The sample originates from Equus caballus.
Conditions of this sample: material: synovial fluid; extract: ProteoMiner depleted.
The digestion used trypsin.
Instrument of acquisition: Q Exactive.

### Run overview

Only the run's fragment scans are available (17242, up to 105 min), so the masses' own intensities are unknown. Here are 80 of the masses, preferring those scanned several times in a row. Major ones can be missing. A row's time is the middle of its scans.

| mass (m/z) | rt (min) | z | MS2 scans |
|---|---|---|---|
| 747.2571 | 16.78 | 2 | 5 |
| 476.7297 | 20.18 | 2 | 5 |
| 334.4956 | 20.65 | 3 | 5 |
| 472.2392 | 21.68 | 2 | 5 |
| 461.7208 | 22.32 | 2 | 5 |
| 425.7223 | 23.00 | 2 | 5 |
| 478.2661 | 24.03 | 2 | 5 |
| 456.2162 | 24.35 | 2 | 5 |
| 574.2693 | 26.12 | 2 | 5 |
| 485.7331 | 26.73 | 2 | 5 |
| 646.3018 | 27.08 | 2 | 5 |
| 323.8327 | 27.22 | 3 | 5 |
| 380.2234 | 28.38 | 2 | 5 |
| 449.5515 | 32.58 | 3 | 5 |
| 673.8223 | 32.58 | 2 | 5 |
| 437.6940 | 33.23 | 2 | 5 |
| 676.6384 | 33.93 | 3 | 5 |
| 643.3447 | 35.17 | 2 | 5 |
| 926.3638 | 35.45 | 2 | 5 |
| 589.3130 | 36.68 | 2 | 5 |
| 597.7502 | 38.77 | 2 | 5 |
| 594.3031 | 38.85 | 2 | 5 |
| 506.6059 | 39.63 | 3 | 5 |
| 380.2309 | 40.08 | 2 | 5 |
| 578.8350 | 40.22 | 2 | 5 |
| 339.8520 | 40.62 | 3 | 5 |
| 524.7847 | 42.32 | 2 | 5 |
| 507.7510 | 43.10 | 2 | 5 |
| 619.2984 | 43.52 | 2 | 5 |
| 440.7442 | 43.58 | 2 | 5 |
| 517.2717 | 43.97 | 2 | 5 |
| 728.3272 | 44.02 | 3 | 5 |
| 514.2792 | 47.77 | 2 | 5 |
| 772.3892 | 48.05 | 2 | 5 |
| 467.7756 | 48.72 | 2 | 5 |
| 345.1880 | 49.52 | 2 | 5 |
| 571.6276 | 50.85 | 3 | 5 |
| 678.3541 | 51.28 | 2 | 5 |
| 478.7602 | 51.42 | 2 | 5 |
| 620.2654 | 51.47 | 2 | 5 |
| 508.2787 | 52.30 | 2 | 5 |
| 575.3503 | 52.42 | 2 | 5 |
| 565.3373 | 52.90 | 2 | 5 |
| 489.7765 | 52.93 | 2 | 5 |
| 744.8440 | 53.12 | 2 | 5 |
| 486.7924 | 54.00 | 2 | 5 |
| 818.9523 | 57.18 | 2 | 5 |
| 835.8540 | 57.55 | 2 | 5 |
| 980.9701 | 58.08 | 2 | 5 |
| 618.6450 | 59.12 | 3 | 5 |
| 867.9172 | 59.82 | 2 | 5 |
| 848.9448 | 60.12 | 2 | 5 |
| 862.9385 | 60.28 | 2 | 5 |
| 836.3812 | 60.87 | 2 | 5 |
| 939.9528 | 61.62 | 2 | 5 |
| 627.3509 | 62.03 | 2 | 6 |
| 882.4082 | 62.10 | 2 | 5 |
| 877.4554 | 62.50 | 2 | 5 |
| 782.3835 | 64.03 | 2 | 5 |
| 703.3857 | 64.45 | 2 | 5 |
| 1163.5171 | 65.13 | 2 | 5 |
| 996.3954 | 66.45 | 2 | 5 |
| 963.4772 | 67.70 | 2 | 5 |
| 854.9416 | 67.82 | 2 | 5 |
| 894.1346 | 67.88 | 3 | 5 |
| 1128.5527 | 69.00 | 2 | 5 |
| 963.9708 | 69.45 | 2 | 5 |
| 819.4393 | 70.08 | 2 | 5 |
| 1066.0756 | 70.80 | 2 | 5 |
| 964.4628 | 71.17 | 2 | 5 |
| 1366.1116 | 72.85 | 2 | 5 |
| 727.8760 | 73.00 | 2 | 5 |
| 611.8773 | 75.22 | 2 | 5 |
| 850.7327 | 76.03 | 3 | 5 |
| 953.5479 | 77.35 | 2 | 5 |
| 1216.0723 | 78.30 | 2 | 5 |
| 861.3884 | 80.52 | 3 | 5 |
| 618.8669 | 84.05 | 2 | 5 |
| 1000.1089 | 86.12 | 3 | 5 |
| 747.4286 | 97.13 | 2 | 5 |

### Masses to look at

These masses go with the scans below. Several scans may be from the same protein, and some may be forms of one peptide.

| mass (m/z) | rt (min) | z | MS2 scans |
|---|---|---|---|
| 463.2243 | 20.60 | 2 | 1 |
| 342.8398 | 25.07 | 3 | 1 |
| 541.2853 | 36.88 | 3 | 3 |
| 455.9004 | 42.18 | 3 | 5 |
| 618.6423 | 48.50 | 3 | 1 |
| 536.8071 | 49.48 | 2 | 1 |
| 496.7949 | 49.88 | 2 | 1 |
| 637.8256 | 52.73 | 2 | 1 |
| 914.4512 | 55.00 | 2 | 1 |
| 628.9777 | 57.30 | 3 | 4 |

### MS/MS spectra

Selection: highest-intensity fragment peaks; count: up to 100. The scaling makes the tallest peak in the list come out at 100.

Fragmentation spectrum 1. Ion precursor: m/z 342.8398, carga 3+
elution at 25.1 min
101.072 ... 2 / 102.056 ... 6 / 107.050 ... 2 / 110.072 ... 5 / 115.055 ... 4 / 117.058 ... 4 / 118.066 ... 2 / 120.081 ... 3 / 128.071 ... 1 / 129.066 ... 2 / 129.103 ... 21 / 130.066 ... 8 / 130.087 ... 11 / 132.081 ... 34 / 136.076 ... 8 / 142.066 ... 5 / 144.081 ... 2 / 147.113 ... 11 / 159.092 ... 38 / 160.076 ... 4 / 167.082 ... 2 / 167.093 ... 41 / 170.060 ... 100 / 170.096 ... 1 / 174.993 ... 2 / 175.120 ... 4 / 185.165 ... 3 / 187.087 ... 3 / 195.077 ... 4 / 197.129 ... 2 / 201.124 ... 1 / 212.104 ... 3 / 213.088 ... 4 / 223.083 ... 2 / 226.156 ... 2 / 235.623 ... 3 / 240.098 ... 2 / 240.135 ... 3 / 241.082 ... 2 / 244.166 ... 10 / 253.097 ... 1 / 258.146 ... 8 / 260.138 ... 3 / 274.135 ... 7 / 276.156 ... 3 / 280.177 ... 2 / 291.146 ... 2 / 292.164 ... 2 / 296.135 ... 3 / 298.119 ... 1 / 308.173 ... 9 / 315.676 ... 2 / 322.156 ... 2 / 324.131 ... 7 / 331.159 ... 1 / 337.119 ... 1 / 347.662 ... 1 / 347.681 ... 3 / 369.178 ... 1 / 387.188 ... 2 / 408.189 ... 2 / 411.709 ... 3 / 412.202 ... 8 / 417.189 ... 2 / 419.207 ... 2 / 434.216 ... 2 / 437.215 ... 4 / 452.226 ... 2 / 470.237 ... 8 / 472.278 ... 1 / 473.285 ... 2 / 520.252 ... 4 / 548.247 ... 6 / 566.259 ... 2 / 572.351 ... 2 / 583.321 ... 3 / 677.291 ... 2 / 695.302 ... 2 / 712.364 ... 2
ID: WQELH[+57.0215]EK
Match probability: 0.75
Other possibilities: none found
Fragment matches:
| m/z | ion |
|---|---|
| 101.072 | immonium Q |
| 102.056 | immonium E |
| 110.072 | immonium H |
| 129.103 | y1-H2O+ |
| 130.087 | y1-NH3+ |
| 147.113 | y1+ |
| 159.092 | immonium W |
| 235.623 | y3++ |
| 258.146 | y2-H2O+ |
| 276.156 | y2+ |
| 292.164 | y4++ |
| 298.119 | b2-NH3+ |
| 347.681 | y5-H2O++ |
| 411.709 | y6-H2O++ |
| 412.202 | y6-NH3++ |
| 419.207 | internal-ELH[+57.0215]-H2O |
| 437.215 | internal-ELH[+57.0215] |
| 452.226 | y3-H2O+ |
| 470.237 | y3+ |
| 566.259 | internal-ELH[+57.0215]E |
| 583.321 | y4+ |
| 712.364 | y5+ |

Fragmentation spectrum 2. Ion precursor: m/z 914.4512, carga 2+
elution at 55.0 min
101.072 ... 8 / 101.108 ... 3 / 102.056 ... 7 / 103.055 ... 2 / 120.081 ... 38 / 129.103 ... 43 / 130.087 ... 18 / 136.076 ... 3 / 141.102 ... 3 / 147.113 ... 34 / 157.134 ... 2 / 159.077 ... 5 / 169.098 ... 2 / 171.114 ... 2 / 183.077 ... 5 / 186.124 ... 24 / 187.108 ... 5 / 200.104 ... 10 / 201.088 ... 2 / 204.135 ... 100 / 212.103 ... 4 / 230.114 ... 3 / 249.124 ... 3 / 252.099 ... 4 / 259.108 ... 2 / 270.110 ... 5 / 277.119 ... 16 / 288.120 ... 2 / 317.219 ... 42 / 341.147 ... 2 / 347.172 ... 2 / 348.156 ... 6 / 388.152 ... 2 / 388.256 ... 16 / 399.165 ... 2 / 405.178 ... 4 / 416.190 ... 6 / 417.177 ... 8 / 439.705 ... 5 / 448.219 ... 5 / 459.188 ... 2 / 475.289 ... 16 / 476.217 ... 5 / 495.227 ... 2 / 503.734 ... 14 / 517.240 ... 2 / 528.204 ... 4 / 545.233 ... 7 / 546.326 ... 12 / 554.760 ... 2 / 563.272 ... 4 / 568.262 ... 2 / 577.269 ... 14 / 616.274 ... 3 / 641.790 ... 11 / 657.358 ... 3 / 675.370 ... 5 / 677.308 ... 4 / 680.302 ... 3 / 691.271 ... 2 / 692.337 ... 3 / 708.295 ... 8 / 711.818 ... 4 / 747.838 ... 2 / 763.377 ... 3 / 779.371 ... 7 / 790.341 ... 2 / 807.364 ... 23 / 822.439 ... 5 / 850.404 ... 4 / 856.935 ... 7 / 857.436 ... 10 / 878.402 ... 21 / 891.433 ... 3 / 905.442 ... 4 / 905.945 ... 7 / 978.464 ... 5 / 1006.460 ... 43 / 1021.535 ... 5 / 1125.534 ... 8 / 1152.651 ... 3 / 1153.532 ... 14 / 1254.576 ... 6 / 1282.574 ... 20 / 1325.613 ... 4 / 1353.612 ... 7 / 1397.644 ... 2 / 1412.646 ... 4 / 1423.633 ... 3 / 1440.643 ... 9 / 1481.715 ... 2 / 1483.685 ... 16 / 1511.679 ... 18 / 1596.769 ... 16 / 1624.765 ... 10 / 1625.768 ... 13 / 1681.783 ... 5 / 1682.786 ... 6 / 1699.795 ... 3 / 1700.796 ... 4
ID: DSGREYVAQFEASALGK
Match probability: 0.99
Other possibilities: none found
Fragment matches:
| m/z | ion |
|---|---|
| 101.072 | immonium Q |
| 101.108 | immonium K |
| 102.056 | immonium E |
| 120.081 | immonium F |
| 129.103 | y1-H2O+ |
| 130.087 | y1-NH3+ |
| 136.076 | immonium Y |
| 147.113 | y1+ |
| 159.077 | internal-AS |
| 171.114 | internal-VA |
| 183.077 | internal-EA-H2O |
| 186.124 | y2-H2O+ |
| 187.108 | y2-NH3+ |
| 200.104 | internal-AQ |
| 201.088 | internal-EA |
| 204.135 | y2+ |
| 212.103 | internal-ASA-H2O |
| 230.114 | internal-ASA |
| 249.124 | internal-FE-CO |
| 259.108 | internal-FE-H2O |
| 270.110 | internal-EAS-H2O |
| 277.119 | internal-FE |
| 288.120 | internal-EAS |
| 317.219 | y3+ |
| 347.172 | internal-AQF |
| 348.156 | internal-FEA |
| 388.256 | y4+ |
| 399.165 | b4-NH3+ |
| 405.178 | internal-QFE |
| 416.190 | b4+ |
| 439.705 | b8++ |
| 475.289 | y5+ |
| 476.217 | internal-AQFE |
| 503.734 | b9++ |
| 517.240 | a5+ |
| 528.204 | b5-NH3+ |
| 545.233 | b5+ |
| 546.326 | y6+ |
| 568.262 | b10-H2O++ |
| 577.269 | b10++ |
| 641.790 | b11++ |
| 657.358 | y7-H2O+ |
| 675.370 | y7+ |
| 677.308 | b12++ |
| 680.302 | a6+ |
| 691.271 | b6-NH3+ |
| 708.295 | b6+ |
| 711.818 | b13-H2O++ |
| 779.371 | a7+ |
| 790.341 | b7-NH3+ |
| 807.364 | b7+ |
| 822.439 | y8+ |
| 850.404 | a8+ |
| 856.935 | y16++ |
| 857.436 | y16++ isotope |
| 878.402 | b8+ |
| 905.442 | precursor-H2O++ |
| 905.945 | precursor-H2O++ isotope |
| 978.464 | a9+ |
| 1006.460 | b9+ |
| 1021.535 | y10+ |
| 1125.534 | a10+ |
| 1153.532 | b10+ |
| 1254.576 | a11+ |
| 1282.574 | b11+ |
| 1325.613 | a12+ |
| 1353.612 | b12+ |
| 1412.646 | a13+ |
| 1440.643 | b13+ |
| 1483.685 | a14+ |
| 1511.679 | b14+ |
| 1596.769 | a15+ |
| 1624.765 | b15+ |
| 1625.768 | b15+ isotope |
| 1681.783 | b16+ |
| 1682.786 | b16+ isotope |

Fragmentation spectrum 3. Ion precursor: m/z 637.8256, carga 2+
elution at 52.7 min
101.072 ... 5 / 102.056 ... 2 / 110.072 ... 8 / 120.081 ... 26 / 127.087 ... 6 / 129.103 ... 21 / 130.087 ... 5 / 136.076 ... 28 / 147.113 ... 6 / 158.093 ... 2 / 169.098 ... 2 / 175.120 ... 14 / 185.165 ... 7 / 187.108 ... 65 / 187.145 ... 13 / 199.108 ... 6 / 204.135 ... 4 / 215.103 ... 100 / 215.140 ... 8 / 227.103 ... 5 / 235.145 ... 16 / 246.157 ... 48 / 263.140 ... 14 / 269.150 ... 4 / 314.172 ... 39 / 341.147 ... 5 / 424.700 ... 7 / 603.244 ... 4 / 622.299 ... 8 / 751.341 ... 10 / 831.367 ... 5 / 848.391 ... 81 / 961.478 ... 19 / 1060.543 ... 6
ID: DVVLPENFDAR
Match probability: 0.99
Other possibilities: none found
Fragment matches:
| m/z | ion |
|---|---|
| 102.056 | immonium E |
| 120.081 | immonium F |
| 158.093 | y1-NH3+ |
| 175.120 | y1+ |
| 187.108 | a2+ |
| 199.108 | internal-PE-CO |
| 215.103 | b2+ |
| 227.103 | internal-PE |
| 246.157 | y2+ |
| 314.172 | b3+ |
| 341.147 | internal-PEN |
| 424.700 | y7++ |
| 603.244 | internal-PENFD |
| 622.299 | y5+ |
| 751.341 | y6+ |
| 831.367 | y7-NH3+ |
| 848.391 | y7+ |
| 961.478 | y8+ |
| 1060.543 | y9+ |

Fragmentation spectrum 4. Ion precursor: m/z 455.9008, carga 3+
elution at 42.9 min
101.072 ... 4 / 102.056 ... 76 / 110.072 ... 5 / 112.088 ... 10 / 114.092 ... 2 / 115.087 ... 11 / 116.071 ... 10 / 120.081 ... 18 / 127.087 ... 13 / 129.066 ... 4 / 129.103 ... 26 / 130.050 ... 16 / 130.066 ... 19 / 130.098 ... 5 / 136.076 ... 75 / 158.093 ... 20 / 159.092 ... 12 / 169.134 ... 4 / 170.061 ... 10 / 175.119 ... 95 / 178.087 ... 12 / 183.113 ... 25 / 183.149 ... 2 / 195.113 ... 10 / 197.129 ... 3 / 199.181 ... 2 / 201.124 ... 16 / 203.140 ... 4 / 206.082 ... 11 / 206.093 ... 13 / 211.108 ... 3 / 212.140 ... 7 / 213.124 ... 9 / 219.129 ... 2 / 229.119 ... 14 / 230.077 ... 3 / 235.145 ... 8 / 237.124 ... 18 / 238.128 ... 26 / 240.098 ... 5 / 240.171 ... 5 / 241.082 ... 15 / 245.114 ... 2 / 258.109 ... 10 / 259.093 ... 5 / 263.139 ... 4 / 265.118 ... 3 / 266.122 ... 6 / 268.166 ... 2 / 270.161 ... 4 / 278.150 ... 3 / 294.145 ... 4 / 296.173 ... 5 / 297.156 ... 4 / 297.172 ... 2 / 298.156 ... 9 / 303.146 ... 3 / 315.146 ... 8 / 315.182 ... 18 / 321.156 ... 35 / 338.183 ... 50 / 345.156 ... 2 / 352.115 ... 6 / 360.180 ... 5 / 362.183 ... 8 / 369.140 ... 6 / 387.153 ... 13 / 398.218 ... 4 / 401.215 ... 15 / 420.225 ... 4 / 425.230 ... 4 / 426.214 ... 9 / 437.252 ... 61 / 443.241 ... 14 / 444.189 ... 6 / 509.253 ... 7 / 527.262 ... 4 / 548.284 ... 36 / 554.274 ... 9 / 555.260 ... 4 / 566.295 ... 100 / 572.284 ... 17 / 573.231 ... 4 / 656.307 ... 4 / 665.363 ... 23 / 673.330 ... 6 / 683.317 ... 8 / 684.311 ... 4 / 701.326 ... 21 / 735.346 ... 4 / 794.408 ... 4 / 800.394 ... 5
ID: KWQEEVEVYR
Match probability: 0.99
Other possibilities: none found
Fragment matches:
| m/z | ion |
|---|---|
| 101.072 | immonium Q |
| 102.056 | immonium E |
| 112.088 | immonium R-NH3 |
| 136.076 | immonium Y |
| 158.093 | b2++ |
| 159.092 | immonium W |
| 175.119 | y1+ |
| 201.124 | internal-EV-CO |
| 211.108 | internal-EV-H2O |
| 219.129 | y3++ |
| 229.119 | internal-EV |
| 235.145 | internal-VY-CO |
| 240.098 | internal-QE-H2O |
| 241.082 | internal-EE-H2O |
| 258.109 | internal-QE |
| 259.093 | internal-EE |
| 263.139 | internal-VY |
| 297.172 | b2-H2O+ |
| 298.156 | b2-NH3+ |
| 315.146 | internal-WQ |
| 315.182 | b2+ |
| 321.156 | y2-NH3+ |
| 338.183 | y2+ |
| 369.140 | internal-QEE-H2O |
| 387.153 | internal-QEE |
| 420.225 | y3-NH3+ |
| 425.230 | b3-H2O+ |
| 426.214 | b3-NH3+ |
| 437.252 | y3+ |
| 443.241 | b3+ |
| 444.189 | internal-WQE |
| 548.284 | y4-H2O+ |
| 554.274 | b4-H2O+ |
| 555.260 | b4-NH3+ |
| 566.295 | y4+ |
| 572.284 | b4+ |
| 573.231 | internal-WQEE |
| 665.363 | y5+ |
| 673.330 | a5+ |
| 683.317 | b5-H2O+ |
| 701.326 | b5+ |
| 794.408 | y6+ |
| 800.394 | b6+ |

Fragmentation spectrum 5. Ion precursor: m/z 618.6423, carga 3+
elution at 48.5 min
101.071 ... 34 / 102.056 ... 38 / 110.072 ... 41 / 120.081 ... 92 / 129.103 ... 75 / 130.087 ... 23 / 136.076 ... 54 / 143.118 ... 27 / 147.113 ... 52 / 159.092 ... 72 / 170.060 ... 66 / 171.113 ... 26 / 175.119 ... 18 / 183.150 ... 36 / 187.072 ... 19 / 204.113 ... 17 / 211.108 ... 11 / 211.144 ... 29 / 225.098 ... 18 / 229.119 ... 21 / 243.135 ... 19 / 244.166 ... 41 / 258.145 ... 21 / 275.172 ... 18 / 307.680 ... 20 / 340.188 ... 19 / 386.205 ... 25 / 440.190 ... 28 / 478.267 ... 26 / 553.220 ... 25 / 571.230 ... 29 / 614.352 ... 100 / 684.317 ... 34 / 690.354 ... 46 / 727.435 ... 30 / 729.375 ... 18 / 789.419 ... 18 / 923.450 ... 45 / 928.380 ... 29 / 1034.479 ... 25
ID: HSQSMLEDAQLPLEQK
Match probability: 0.99
Other possibilities: none found
Fragment matches:
| m/z | ion |
|---|---|
| 101.071 | immonium Q |
| 102.056 | immonium E |
| 110.072 | immonium H |
| 129.103 | y1-H2O+ |
| 130.087 | y1-NH3+ |
| 147.113 | y1+ |
| 225.098 | b2+ |
| 258.145 | y2-NH3+ |
| 275.172 | y2+ |
| 307.680 | y5++ |
| 340.188 | internal-PLE |
| 386.205 | y3-H2O+ |
| 440.190 | b4+ |
| 553.220 | b5-H2O+ |
| 571.230 | b5+ |
| 614.352 | y5+ |
| 684.317 | b6+ |
| 727.435 | y6+ |
| 928.380 | b8+ |

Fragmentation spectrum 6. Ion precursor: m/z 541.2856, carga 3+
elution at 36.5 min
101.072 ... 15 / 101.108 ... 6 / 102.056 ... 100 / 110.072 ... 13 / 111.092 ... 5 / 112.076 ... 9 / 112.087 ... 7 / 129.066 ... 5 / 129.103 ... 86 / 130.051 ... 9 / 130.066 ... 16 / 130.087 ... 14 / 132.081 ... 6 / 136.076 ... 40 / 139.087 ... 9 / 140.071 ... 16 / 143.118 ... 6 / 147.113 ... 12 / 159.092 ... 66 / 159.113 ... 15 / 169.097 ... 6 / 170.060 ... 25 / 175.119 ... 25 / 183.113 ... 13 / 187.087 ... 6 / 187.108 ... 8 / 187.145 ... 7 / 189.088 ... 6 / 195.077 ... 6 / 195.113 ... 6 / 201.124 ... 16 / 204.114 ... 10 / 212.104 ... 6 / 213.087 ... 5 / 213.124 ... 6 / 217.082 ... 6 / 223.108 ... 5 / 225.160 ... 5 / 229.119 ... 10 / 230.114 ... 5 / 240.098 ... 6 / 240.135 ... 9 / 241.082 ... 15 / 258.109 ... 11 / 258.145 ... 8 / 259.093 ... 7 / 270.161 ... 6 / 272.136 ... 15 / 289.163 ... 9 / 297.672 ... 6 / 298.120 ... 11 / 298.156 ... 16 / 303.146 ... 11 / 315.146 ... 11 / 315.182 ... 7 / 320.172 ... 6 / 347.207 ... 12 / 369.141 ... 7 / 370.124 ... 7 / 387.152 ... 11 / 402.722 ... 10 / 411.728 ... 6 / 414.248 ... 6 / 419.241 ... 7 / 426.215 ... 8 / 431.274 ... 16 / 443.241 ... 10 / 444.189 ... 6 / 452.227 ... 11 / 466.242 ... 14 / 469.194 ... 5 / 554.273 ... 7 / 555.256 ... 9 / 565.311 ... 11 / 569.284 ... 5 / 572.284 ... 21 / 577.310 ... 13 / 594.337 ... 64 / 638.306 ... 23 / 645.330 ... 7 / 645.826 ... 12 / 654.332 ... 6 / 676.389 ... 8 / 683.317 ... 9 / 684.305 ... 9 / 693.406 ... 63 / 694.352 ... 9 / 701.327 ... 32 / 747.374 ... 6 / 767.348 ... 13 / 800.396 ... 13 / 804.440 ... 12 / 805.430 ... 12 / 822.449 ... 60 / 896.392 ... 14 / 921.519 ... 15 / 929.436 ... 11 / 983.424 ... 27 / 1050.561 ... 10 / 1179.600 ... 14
Against scan 4, this peptide measures about 256.15 Da heavier. Shared peaks include that scan's b2+, b3+, b4+, b5+ and b6+. Moved by the same mass, divided by the ion's charge: that scan's y1+ to 431.274 (y3+ here), y2+ to 594.337 (y4+ here), y3+ to 693.406 (y5+ here), y3++ to 347.207 (y5++ here), y4+ to 822.449 (y6+ here).
ID: KWQEEVEVYRQK
Match probability: 0.99
Other possibilities: none found
Fragment matches:
| m/z | ion |
|---|---|
| 101.072 | immonium Q |
| 101.108 | a1+ |
| 102.056 | immonium E |
| 112.087 | immonium R-NH3 |
| 129.103 | y1-H2O+ |
| 130.087 | y1-NH3+ |
| 136.076 | immonium Y |
| 147.113 | y1+ |
| 159.092 | immonium W |
| 201.124 | internal-EV-CO |
| 229.119 | internal-EV |
| 230.114 | internal-QE-CO |
| 240.098 | internal-QE-H2O |
| 241.082 | internal-EE-H2O |
| 258.109 | internal-QE |
| 258.145 | y2-NH3+ |
| 259.093 | internal-EE |
| 289.163 | y4-NH3++ |
| 297.672 | y4++ |
| 298.156 | b2-NH3+ |
| 315.146 | internal-WQ |
| 315.182 | b2+ |
| 320.172 | internal-YR |
| 347.207 | y5++ |
| 369.141 | internal-QEE-H2O |
| 387.152 | internal-QEE |
| 402.722 | y6-H2O++ |
| 411.728 | y6++ |
| 414.248 | y3-NH3+ |
| 419.241 | internal-VYR |
| 426.215 | b3-NH3+ |
| 431.274 | y3+ |
| 443.241 | b3+ |
| 444.189 | internal-WQE |
| 554.273 | b4-H2O+ |
| 555.256 | b4-NH3+ |
| 572.284 | b4+ |
| 577.310 | y4-NH3+ |
| 594.337 | y4+ |
| 645.330 | y10-H2O++ |
| 645.826 | y10-NH3++ |
| 654.332 | y10++ |
| 683.317 | b5-H2O+ |
| 684.305 | b5-NH3+ |
| 693.406 | y5+ |
| 701.327 | b5+ |
| 747.374 | y11++ |
| 800.396 | b6+ |
| 804.440 | y6-H2O+ |
| 822.449 | y6+ |
| 921.519 | y7+ |
| 929.436 | b7+ |
| 1050.561 | y8+ |
| 1179.600 | y9+ |
Probable second peptide in the scan: VSEEWYNR (2+, m/z 541.75): y1+ 175.119, b2+ 187.108, y3+ 452.227, y4+ 638.306, y5+ 767.348, y6+ 896.392, y7+ 983.424

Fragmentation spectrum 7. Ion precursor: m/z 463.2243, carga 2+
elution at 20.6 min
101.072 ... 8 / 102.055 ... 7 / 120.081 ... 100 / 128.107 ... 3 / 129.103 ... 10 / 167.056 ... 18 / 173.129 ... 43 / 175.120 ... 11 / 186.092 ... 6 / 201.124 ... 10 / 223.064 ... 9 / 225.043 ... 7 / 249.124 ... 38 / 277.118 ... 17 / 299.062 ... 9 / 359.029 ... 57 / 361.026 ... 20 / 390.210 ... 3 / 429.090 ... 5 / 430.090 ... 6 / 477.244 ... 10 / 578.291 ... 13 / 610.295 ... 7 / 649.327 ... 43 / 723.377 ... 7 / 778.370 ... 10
ID: FEATSSGAR
Match probability: 0.99
Other possibilities: none found
Fragment matches:
| m/z | ion |
|---|---|
| 102.055 | immonium E |
| 120.081 | immonium F |
| 175.120 | y1+ |
| 249.124 | a2+ |
| 277.118 | b2+ |
| 390.210 | y4+ |
| 477.244 | y5+ |
| 578.291 | y6+ |
| 649.327 | y7+ |
| 778.370 | y8+ |

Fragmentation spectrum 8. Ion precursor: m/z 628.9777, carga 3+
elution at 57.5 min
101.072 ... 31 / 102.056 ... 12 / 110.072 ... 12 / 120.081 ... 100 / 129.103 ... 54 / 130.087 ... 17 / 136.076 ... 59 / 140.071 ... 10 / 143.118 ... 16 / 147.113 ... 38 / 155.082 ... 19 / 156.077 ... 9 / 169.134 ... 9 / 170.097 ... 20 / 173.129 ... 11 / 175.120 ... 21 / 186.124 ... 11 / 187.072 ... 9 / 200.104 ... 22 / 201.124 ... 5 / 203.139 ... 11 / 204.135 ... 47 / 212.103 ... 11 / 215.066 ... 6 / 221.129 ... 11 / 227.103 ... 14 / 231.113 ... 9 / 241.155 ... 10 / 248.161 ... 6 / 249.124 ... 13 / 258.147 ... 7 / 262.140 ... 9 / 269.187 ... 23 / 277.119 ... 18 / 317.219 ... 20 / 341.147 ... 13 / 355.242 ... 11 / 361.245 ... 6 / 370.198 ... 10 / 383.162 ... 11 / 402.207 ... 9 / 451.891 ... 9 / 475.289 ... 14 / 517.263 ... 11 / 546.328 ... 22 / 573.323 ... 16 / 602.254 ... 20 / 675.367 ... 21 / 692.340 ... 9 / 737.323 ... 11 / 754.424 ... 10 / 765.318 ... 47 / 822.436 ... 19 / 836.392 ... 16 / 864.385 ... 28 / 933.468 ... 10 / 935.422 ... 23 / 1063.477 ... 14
Against scan 2, this peptide measures about 57.02 Da heavier. Shared peaks include scan 2's y1+, y2+, y3+, y5+, y6+, y7+ and y8+. Shifted by that mass: that scan's b5+ to 602.254, b6+ to 765.318, b7+ to 864.385, b8+ to 935.422, b9+ to 1063.477.
ID: [+57.0215]-DSGREYVAQFEASALGK
Match probability: 0.60
Other possibilities: DSGRE[+57.0215]YVAQFEASALGK (0.05)
Positional isomers that this scan does not fully resolve.
Fragment matches, taking the likeliest candidate:
| m/z | ion |
|---|---|
| 101.072 | immonium Q |
| 102.056 | immonium E |
| 120.081 | immonium F |
| 129.103 | y1-H2O+ |
| 130.087 | y1-NH3+ |
| 136.076 | immonium Y |
| 147.113 | y1+ |
| 186.124 | y2-H2O+ |
| 200.104 | internal-AQ |
| 204.135 | y2+ |
| 249.124 | internal-FE-CO |
| 277.119 | internal-FE |
| 317.219 | y3+ |
| 383.162 | b6++ |
| 475.289 | y5+ |
| 546.328 | y6+ |
| 602.254 | b5+ |
| 675.367 | y7+ |
| 737.323 | a6+ |
| 765.318 | b6+ |
| 822.436 | y8+ |
| 836.392 | a7+ |
| 864.385 | b7+ |
| 933.468 | y9-NH3+ |
| 935.422 | b8+ |
| 1063.477 | b9+ |

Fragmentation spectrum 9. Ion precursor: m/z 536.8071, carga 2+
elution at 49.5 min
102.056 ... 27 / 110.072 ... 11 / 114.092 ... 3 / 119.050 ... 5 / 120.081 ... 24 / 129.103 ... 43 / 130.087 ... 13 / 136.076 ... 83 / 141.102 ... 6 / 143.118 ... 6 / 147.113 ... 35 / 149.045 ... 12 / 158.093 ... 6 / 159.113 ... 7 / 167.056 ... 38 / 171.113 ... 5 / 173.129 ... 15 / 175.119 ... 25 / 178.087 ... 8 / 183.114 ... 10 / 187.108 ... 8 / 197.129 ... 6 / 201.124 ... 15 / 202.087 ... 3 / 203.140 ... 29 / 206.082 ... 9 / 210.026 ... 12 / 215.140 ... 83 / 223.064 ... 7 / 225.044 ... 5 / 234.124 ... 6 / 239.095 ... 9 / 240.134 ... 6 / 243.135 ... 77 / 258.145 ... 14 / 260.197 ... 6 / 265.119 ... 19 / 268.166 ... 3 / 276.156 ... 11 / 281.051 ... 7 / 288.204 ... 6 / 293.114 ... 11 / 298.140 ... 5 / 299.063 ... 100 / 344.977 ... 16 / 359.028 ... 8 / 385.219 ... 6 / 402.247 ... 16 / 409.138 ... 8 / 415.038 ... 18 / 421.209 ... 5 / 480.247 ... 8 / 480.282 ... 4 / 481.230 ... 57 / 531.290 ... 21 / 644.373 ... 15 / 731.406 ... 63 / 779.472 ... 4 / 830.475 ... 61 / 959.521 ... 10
ID: LEVSIENLR
Match probability: 0.99
Other possibilities: none found
Fragment matches:
| m/z | ion |
|---|---|
| 102.056 | immonium E |
| 158.093 | y1-NH3+ |
| 175.119 | y1+ |
| 215.140 | a2+ |
| 243.135 | b2+ |
| 288.204 | y2+ |
| 385.219 | y3-NH3+ |
| 402.247 | y3+ |
| 531.290 | y4+ |
| 644.373 | y5+ |
| 731.406 | y6+ |
| 830.475 | y7+ |
| 959.521 | y8+ |

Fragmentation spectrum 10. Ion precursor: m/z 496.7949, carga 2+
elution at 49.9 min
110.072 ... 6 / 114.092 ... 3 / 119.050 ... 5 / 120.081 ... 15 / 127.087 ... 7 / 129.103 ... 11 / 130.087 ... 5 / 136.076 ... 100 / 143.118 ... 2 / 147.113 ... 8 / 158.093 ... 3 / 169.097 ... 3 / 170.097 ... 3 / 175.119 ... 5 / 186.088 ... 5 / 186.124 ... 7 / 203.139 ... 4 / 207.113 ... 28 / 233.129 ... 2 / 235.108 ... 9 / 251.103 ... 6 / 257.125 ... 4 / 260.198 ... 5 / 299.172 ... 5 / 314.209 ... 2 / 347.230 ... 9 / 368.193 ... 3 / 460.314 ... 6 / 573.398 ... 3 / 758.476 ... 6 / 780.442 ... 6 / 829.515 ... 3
ID: YANALLSLK
Match probability: 0.99
Other possibilities: none found
Fragment matches:
| m/z | ion |
|---|---|
| 129.103 | y1-H2O+ |
| 130.087 | y1-NH3+ |
| 136.076 | immonium Y |
| 147.113 | y1+ |
| 158.093 | internal-AN-CO |
| 186.088 | internal-AN |
| 207.113 | a2+ |
| 235.108 | b2+ |
| 257.125 | internal-ANA |
| 260.198 | y2+ |
| 299.172 | internal-NAL |
| 314.209 | y6-NH3++ |
| 347.230 | y3+ |
| 460.314 | y4+ |
| 573.398 | y5+ |
| 758.476 | y7+ |
| 829.515 | y8+ |

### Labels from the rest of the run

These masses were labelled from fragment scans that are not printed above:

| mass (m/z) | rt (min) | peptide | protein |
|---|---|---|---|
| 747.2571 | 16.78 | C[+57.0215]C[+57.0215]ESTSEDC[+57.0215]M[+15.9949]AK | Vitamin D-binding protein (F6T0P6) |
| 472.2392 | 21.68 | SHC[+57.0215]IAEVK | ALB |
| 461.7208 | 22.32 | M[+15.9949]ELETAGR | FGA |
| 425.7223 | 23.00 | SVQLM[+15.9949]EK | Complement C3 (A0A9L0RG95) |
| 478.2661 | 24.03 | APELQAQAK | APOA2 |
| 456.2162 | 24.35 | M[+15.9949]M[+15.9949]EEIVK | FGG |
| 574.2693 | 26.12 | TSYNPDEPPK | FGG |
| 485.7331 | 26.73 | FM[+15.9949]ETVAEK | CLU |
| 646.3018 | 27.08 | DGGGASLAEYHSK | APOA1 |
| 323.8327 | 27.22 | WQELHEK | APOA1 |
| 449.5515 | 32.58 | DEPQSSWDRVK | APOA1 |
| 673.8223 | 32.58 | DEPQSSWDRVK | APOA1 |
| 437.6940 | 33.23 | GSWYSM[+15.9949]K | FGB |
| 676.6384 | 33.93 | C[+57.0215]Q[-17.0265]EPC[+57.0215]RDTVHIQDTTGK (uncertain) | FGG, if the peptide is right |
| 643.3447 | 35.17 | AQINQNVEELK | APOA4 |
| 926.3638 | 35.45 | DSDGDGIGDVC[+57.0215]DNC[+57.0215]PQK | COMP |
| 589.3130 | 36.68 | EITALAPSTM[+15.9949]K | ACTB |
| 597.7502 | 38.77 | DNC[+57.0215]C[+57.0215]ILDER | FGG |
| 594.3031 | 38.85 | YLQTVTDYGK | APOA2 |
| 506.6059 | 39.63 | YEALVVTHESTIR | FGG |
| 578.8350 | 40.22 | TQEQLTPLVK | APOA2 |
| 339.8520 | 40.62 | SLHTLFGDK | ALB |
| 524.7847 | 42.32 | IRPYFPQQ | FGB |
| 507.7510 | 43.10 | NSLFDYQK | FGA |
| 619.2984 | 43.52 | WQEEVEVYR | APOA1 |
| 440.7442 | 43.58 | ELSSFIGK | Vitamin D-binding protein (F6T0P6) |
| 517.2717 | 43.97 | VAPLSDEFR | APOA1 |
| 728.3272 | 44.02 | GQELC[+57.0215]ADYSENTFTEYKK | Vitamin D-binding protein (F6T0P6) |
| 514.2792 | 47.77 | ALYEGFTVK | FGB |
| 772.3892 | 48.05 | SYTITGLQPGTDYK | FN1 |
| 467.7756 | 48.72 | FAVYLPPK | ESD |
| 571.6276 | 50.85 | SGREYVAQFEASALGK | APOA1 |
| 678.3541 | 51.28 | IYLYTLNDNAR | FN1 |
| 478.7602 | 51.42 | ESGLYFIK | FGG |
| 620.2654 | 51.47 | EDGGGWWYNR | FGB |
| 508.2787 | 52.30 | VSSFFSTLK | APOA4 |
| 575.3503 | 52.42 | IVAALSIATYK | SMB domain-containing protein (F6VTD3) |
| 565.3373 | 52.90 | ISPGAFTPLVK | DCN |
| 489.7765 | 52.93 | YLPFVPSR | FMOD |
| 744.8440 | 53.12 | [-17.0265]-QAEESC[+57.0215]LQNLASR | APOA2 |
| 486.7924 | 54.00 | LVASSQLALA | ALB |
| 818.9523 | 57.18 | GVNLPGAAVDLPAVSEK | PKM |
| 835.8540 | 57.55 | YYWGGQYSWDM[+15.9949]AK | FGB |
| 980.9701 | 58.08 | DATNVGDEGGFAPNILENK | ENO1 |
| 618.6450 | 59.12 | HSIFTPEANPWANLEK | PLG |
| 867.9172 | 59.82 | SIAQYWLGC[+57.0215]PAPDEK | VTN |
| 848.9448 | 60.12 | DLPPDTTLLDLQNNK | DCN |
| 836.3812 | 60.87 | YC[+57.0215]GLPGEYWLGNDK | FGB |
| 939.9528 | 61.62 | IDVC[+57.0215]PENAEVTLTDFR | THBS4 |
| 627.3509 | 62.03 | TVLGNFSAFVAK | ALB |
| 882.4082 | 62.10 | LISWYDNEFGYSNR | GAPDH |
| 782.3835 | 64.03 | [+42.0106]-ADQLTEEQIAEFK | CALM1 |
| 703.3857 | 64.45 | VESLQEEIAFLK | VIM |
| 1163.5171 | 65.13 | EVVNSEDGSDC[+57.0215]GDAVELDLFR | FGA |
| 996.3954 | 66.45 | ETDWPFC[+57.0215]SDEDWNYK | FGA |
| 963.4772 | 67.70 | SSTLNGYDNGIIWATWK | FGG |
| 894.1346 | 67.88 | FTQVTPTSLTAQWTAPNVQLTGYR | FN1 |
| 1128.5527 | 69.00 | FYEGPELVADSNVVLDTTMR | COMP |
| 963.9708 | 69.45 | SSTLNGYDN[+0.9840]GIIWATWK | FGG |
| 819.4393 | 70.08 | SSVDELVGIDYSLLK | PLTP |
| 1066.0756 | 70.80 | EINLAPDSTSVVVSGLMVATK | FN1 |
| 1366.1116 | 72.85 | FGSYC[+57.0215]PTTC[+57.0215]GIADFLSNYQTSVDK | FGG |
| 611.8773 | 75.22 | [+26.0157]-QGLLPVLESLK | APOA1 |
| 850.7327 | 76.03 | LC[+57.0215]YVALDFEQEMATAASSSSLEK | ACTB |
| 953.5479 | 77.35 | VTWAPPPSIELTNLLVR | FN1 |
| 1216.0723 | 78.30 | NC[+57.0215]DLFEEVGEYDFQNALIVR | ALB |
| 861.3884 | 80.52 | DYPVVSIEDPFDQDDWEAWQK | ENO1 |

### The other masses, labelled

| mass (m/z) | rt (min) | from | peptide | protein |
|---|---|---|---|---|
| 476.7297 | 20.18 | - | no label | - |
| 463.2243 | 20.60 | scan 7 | FEATSSGAR | IQGAP2 |
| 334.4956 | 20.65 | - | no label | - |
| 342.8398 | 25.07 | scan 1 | WQELH[+57.0215]EK (uncertain) | APOA1, if the peptide is right |
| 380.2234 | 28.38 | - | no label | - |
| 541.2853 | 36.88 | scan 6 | KWQEEVEVYRQK | APOA1 |
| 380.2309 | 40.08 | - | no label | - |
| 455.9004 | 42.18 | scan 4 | KWQEEVEVYR | APOA1 |
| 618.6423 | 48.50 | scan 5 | HSQSMLEDAQLPLEQK | IQGAP2 |
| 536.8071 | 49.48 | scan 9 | LEVSIENLR | IQGAP2 |
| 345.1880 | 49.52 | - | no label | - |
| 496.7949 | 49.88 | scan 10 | YANALLSLK | IQGAP2 |
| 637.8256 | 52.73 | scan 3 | DVVLPENFDAR | CTSB |
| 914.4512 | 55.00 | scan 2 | DSGREYVAQFEASALGK | APOA1 |
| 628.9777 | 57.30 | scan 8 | [+57.0215]-DSGREYVAQFEASALGK (uncertain) | APOA1, if the peptide is right |
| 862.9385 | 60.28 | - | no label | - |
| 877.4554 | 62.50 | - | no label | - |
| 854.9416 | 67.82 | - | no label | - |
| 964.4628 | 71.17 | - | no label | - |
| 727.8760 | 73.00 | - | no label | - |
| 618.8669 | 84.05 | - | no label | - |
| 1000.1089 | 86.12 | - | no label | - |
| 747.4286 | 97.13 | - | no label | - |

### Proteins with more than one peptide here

- Scans 2, 4 and 6: 3 peptides of Apolipoprotein A-I (APOA1, A0A9L0RR06). These scans cover residues 47-63 and 130-141 of its 251 residues. Scans 1 and 8 may belong here too.
- Scans 5, 7, 9 and 10: 4 peptides of IQ motif containing GTPase activating protein 2 (IQGAP2, F6V6L8). These scans cover residues 410-418, 666-674, 1043-1051 and 1354-1369 of its 1574 residues.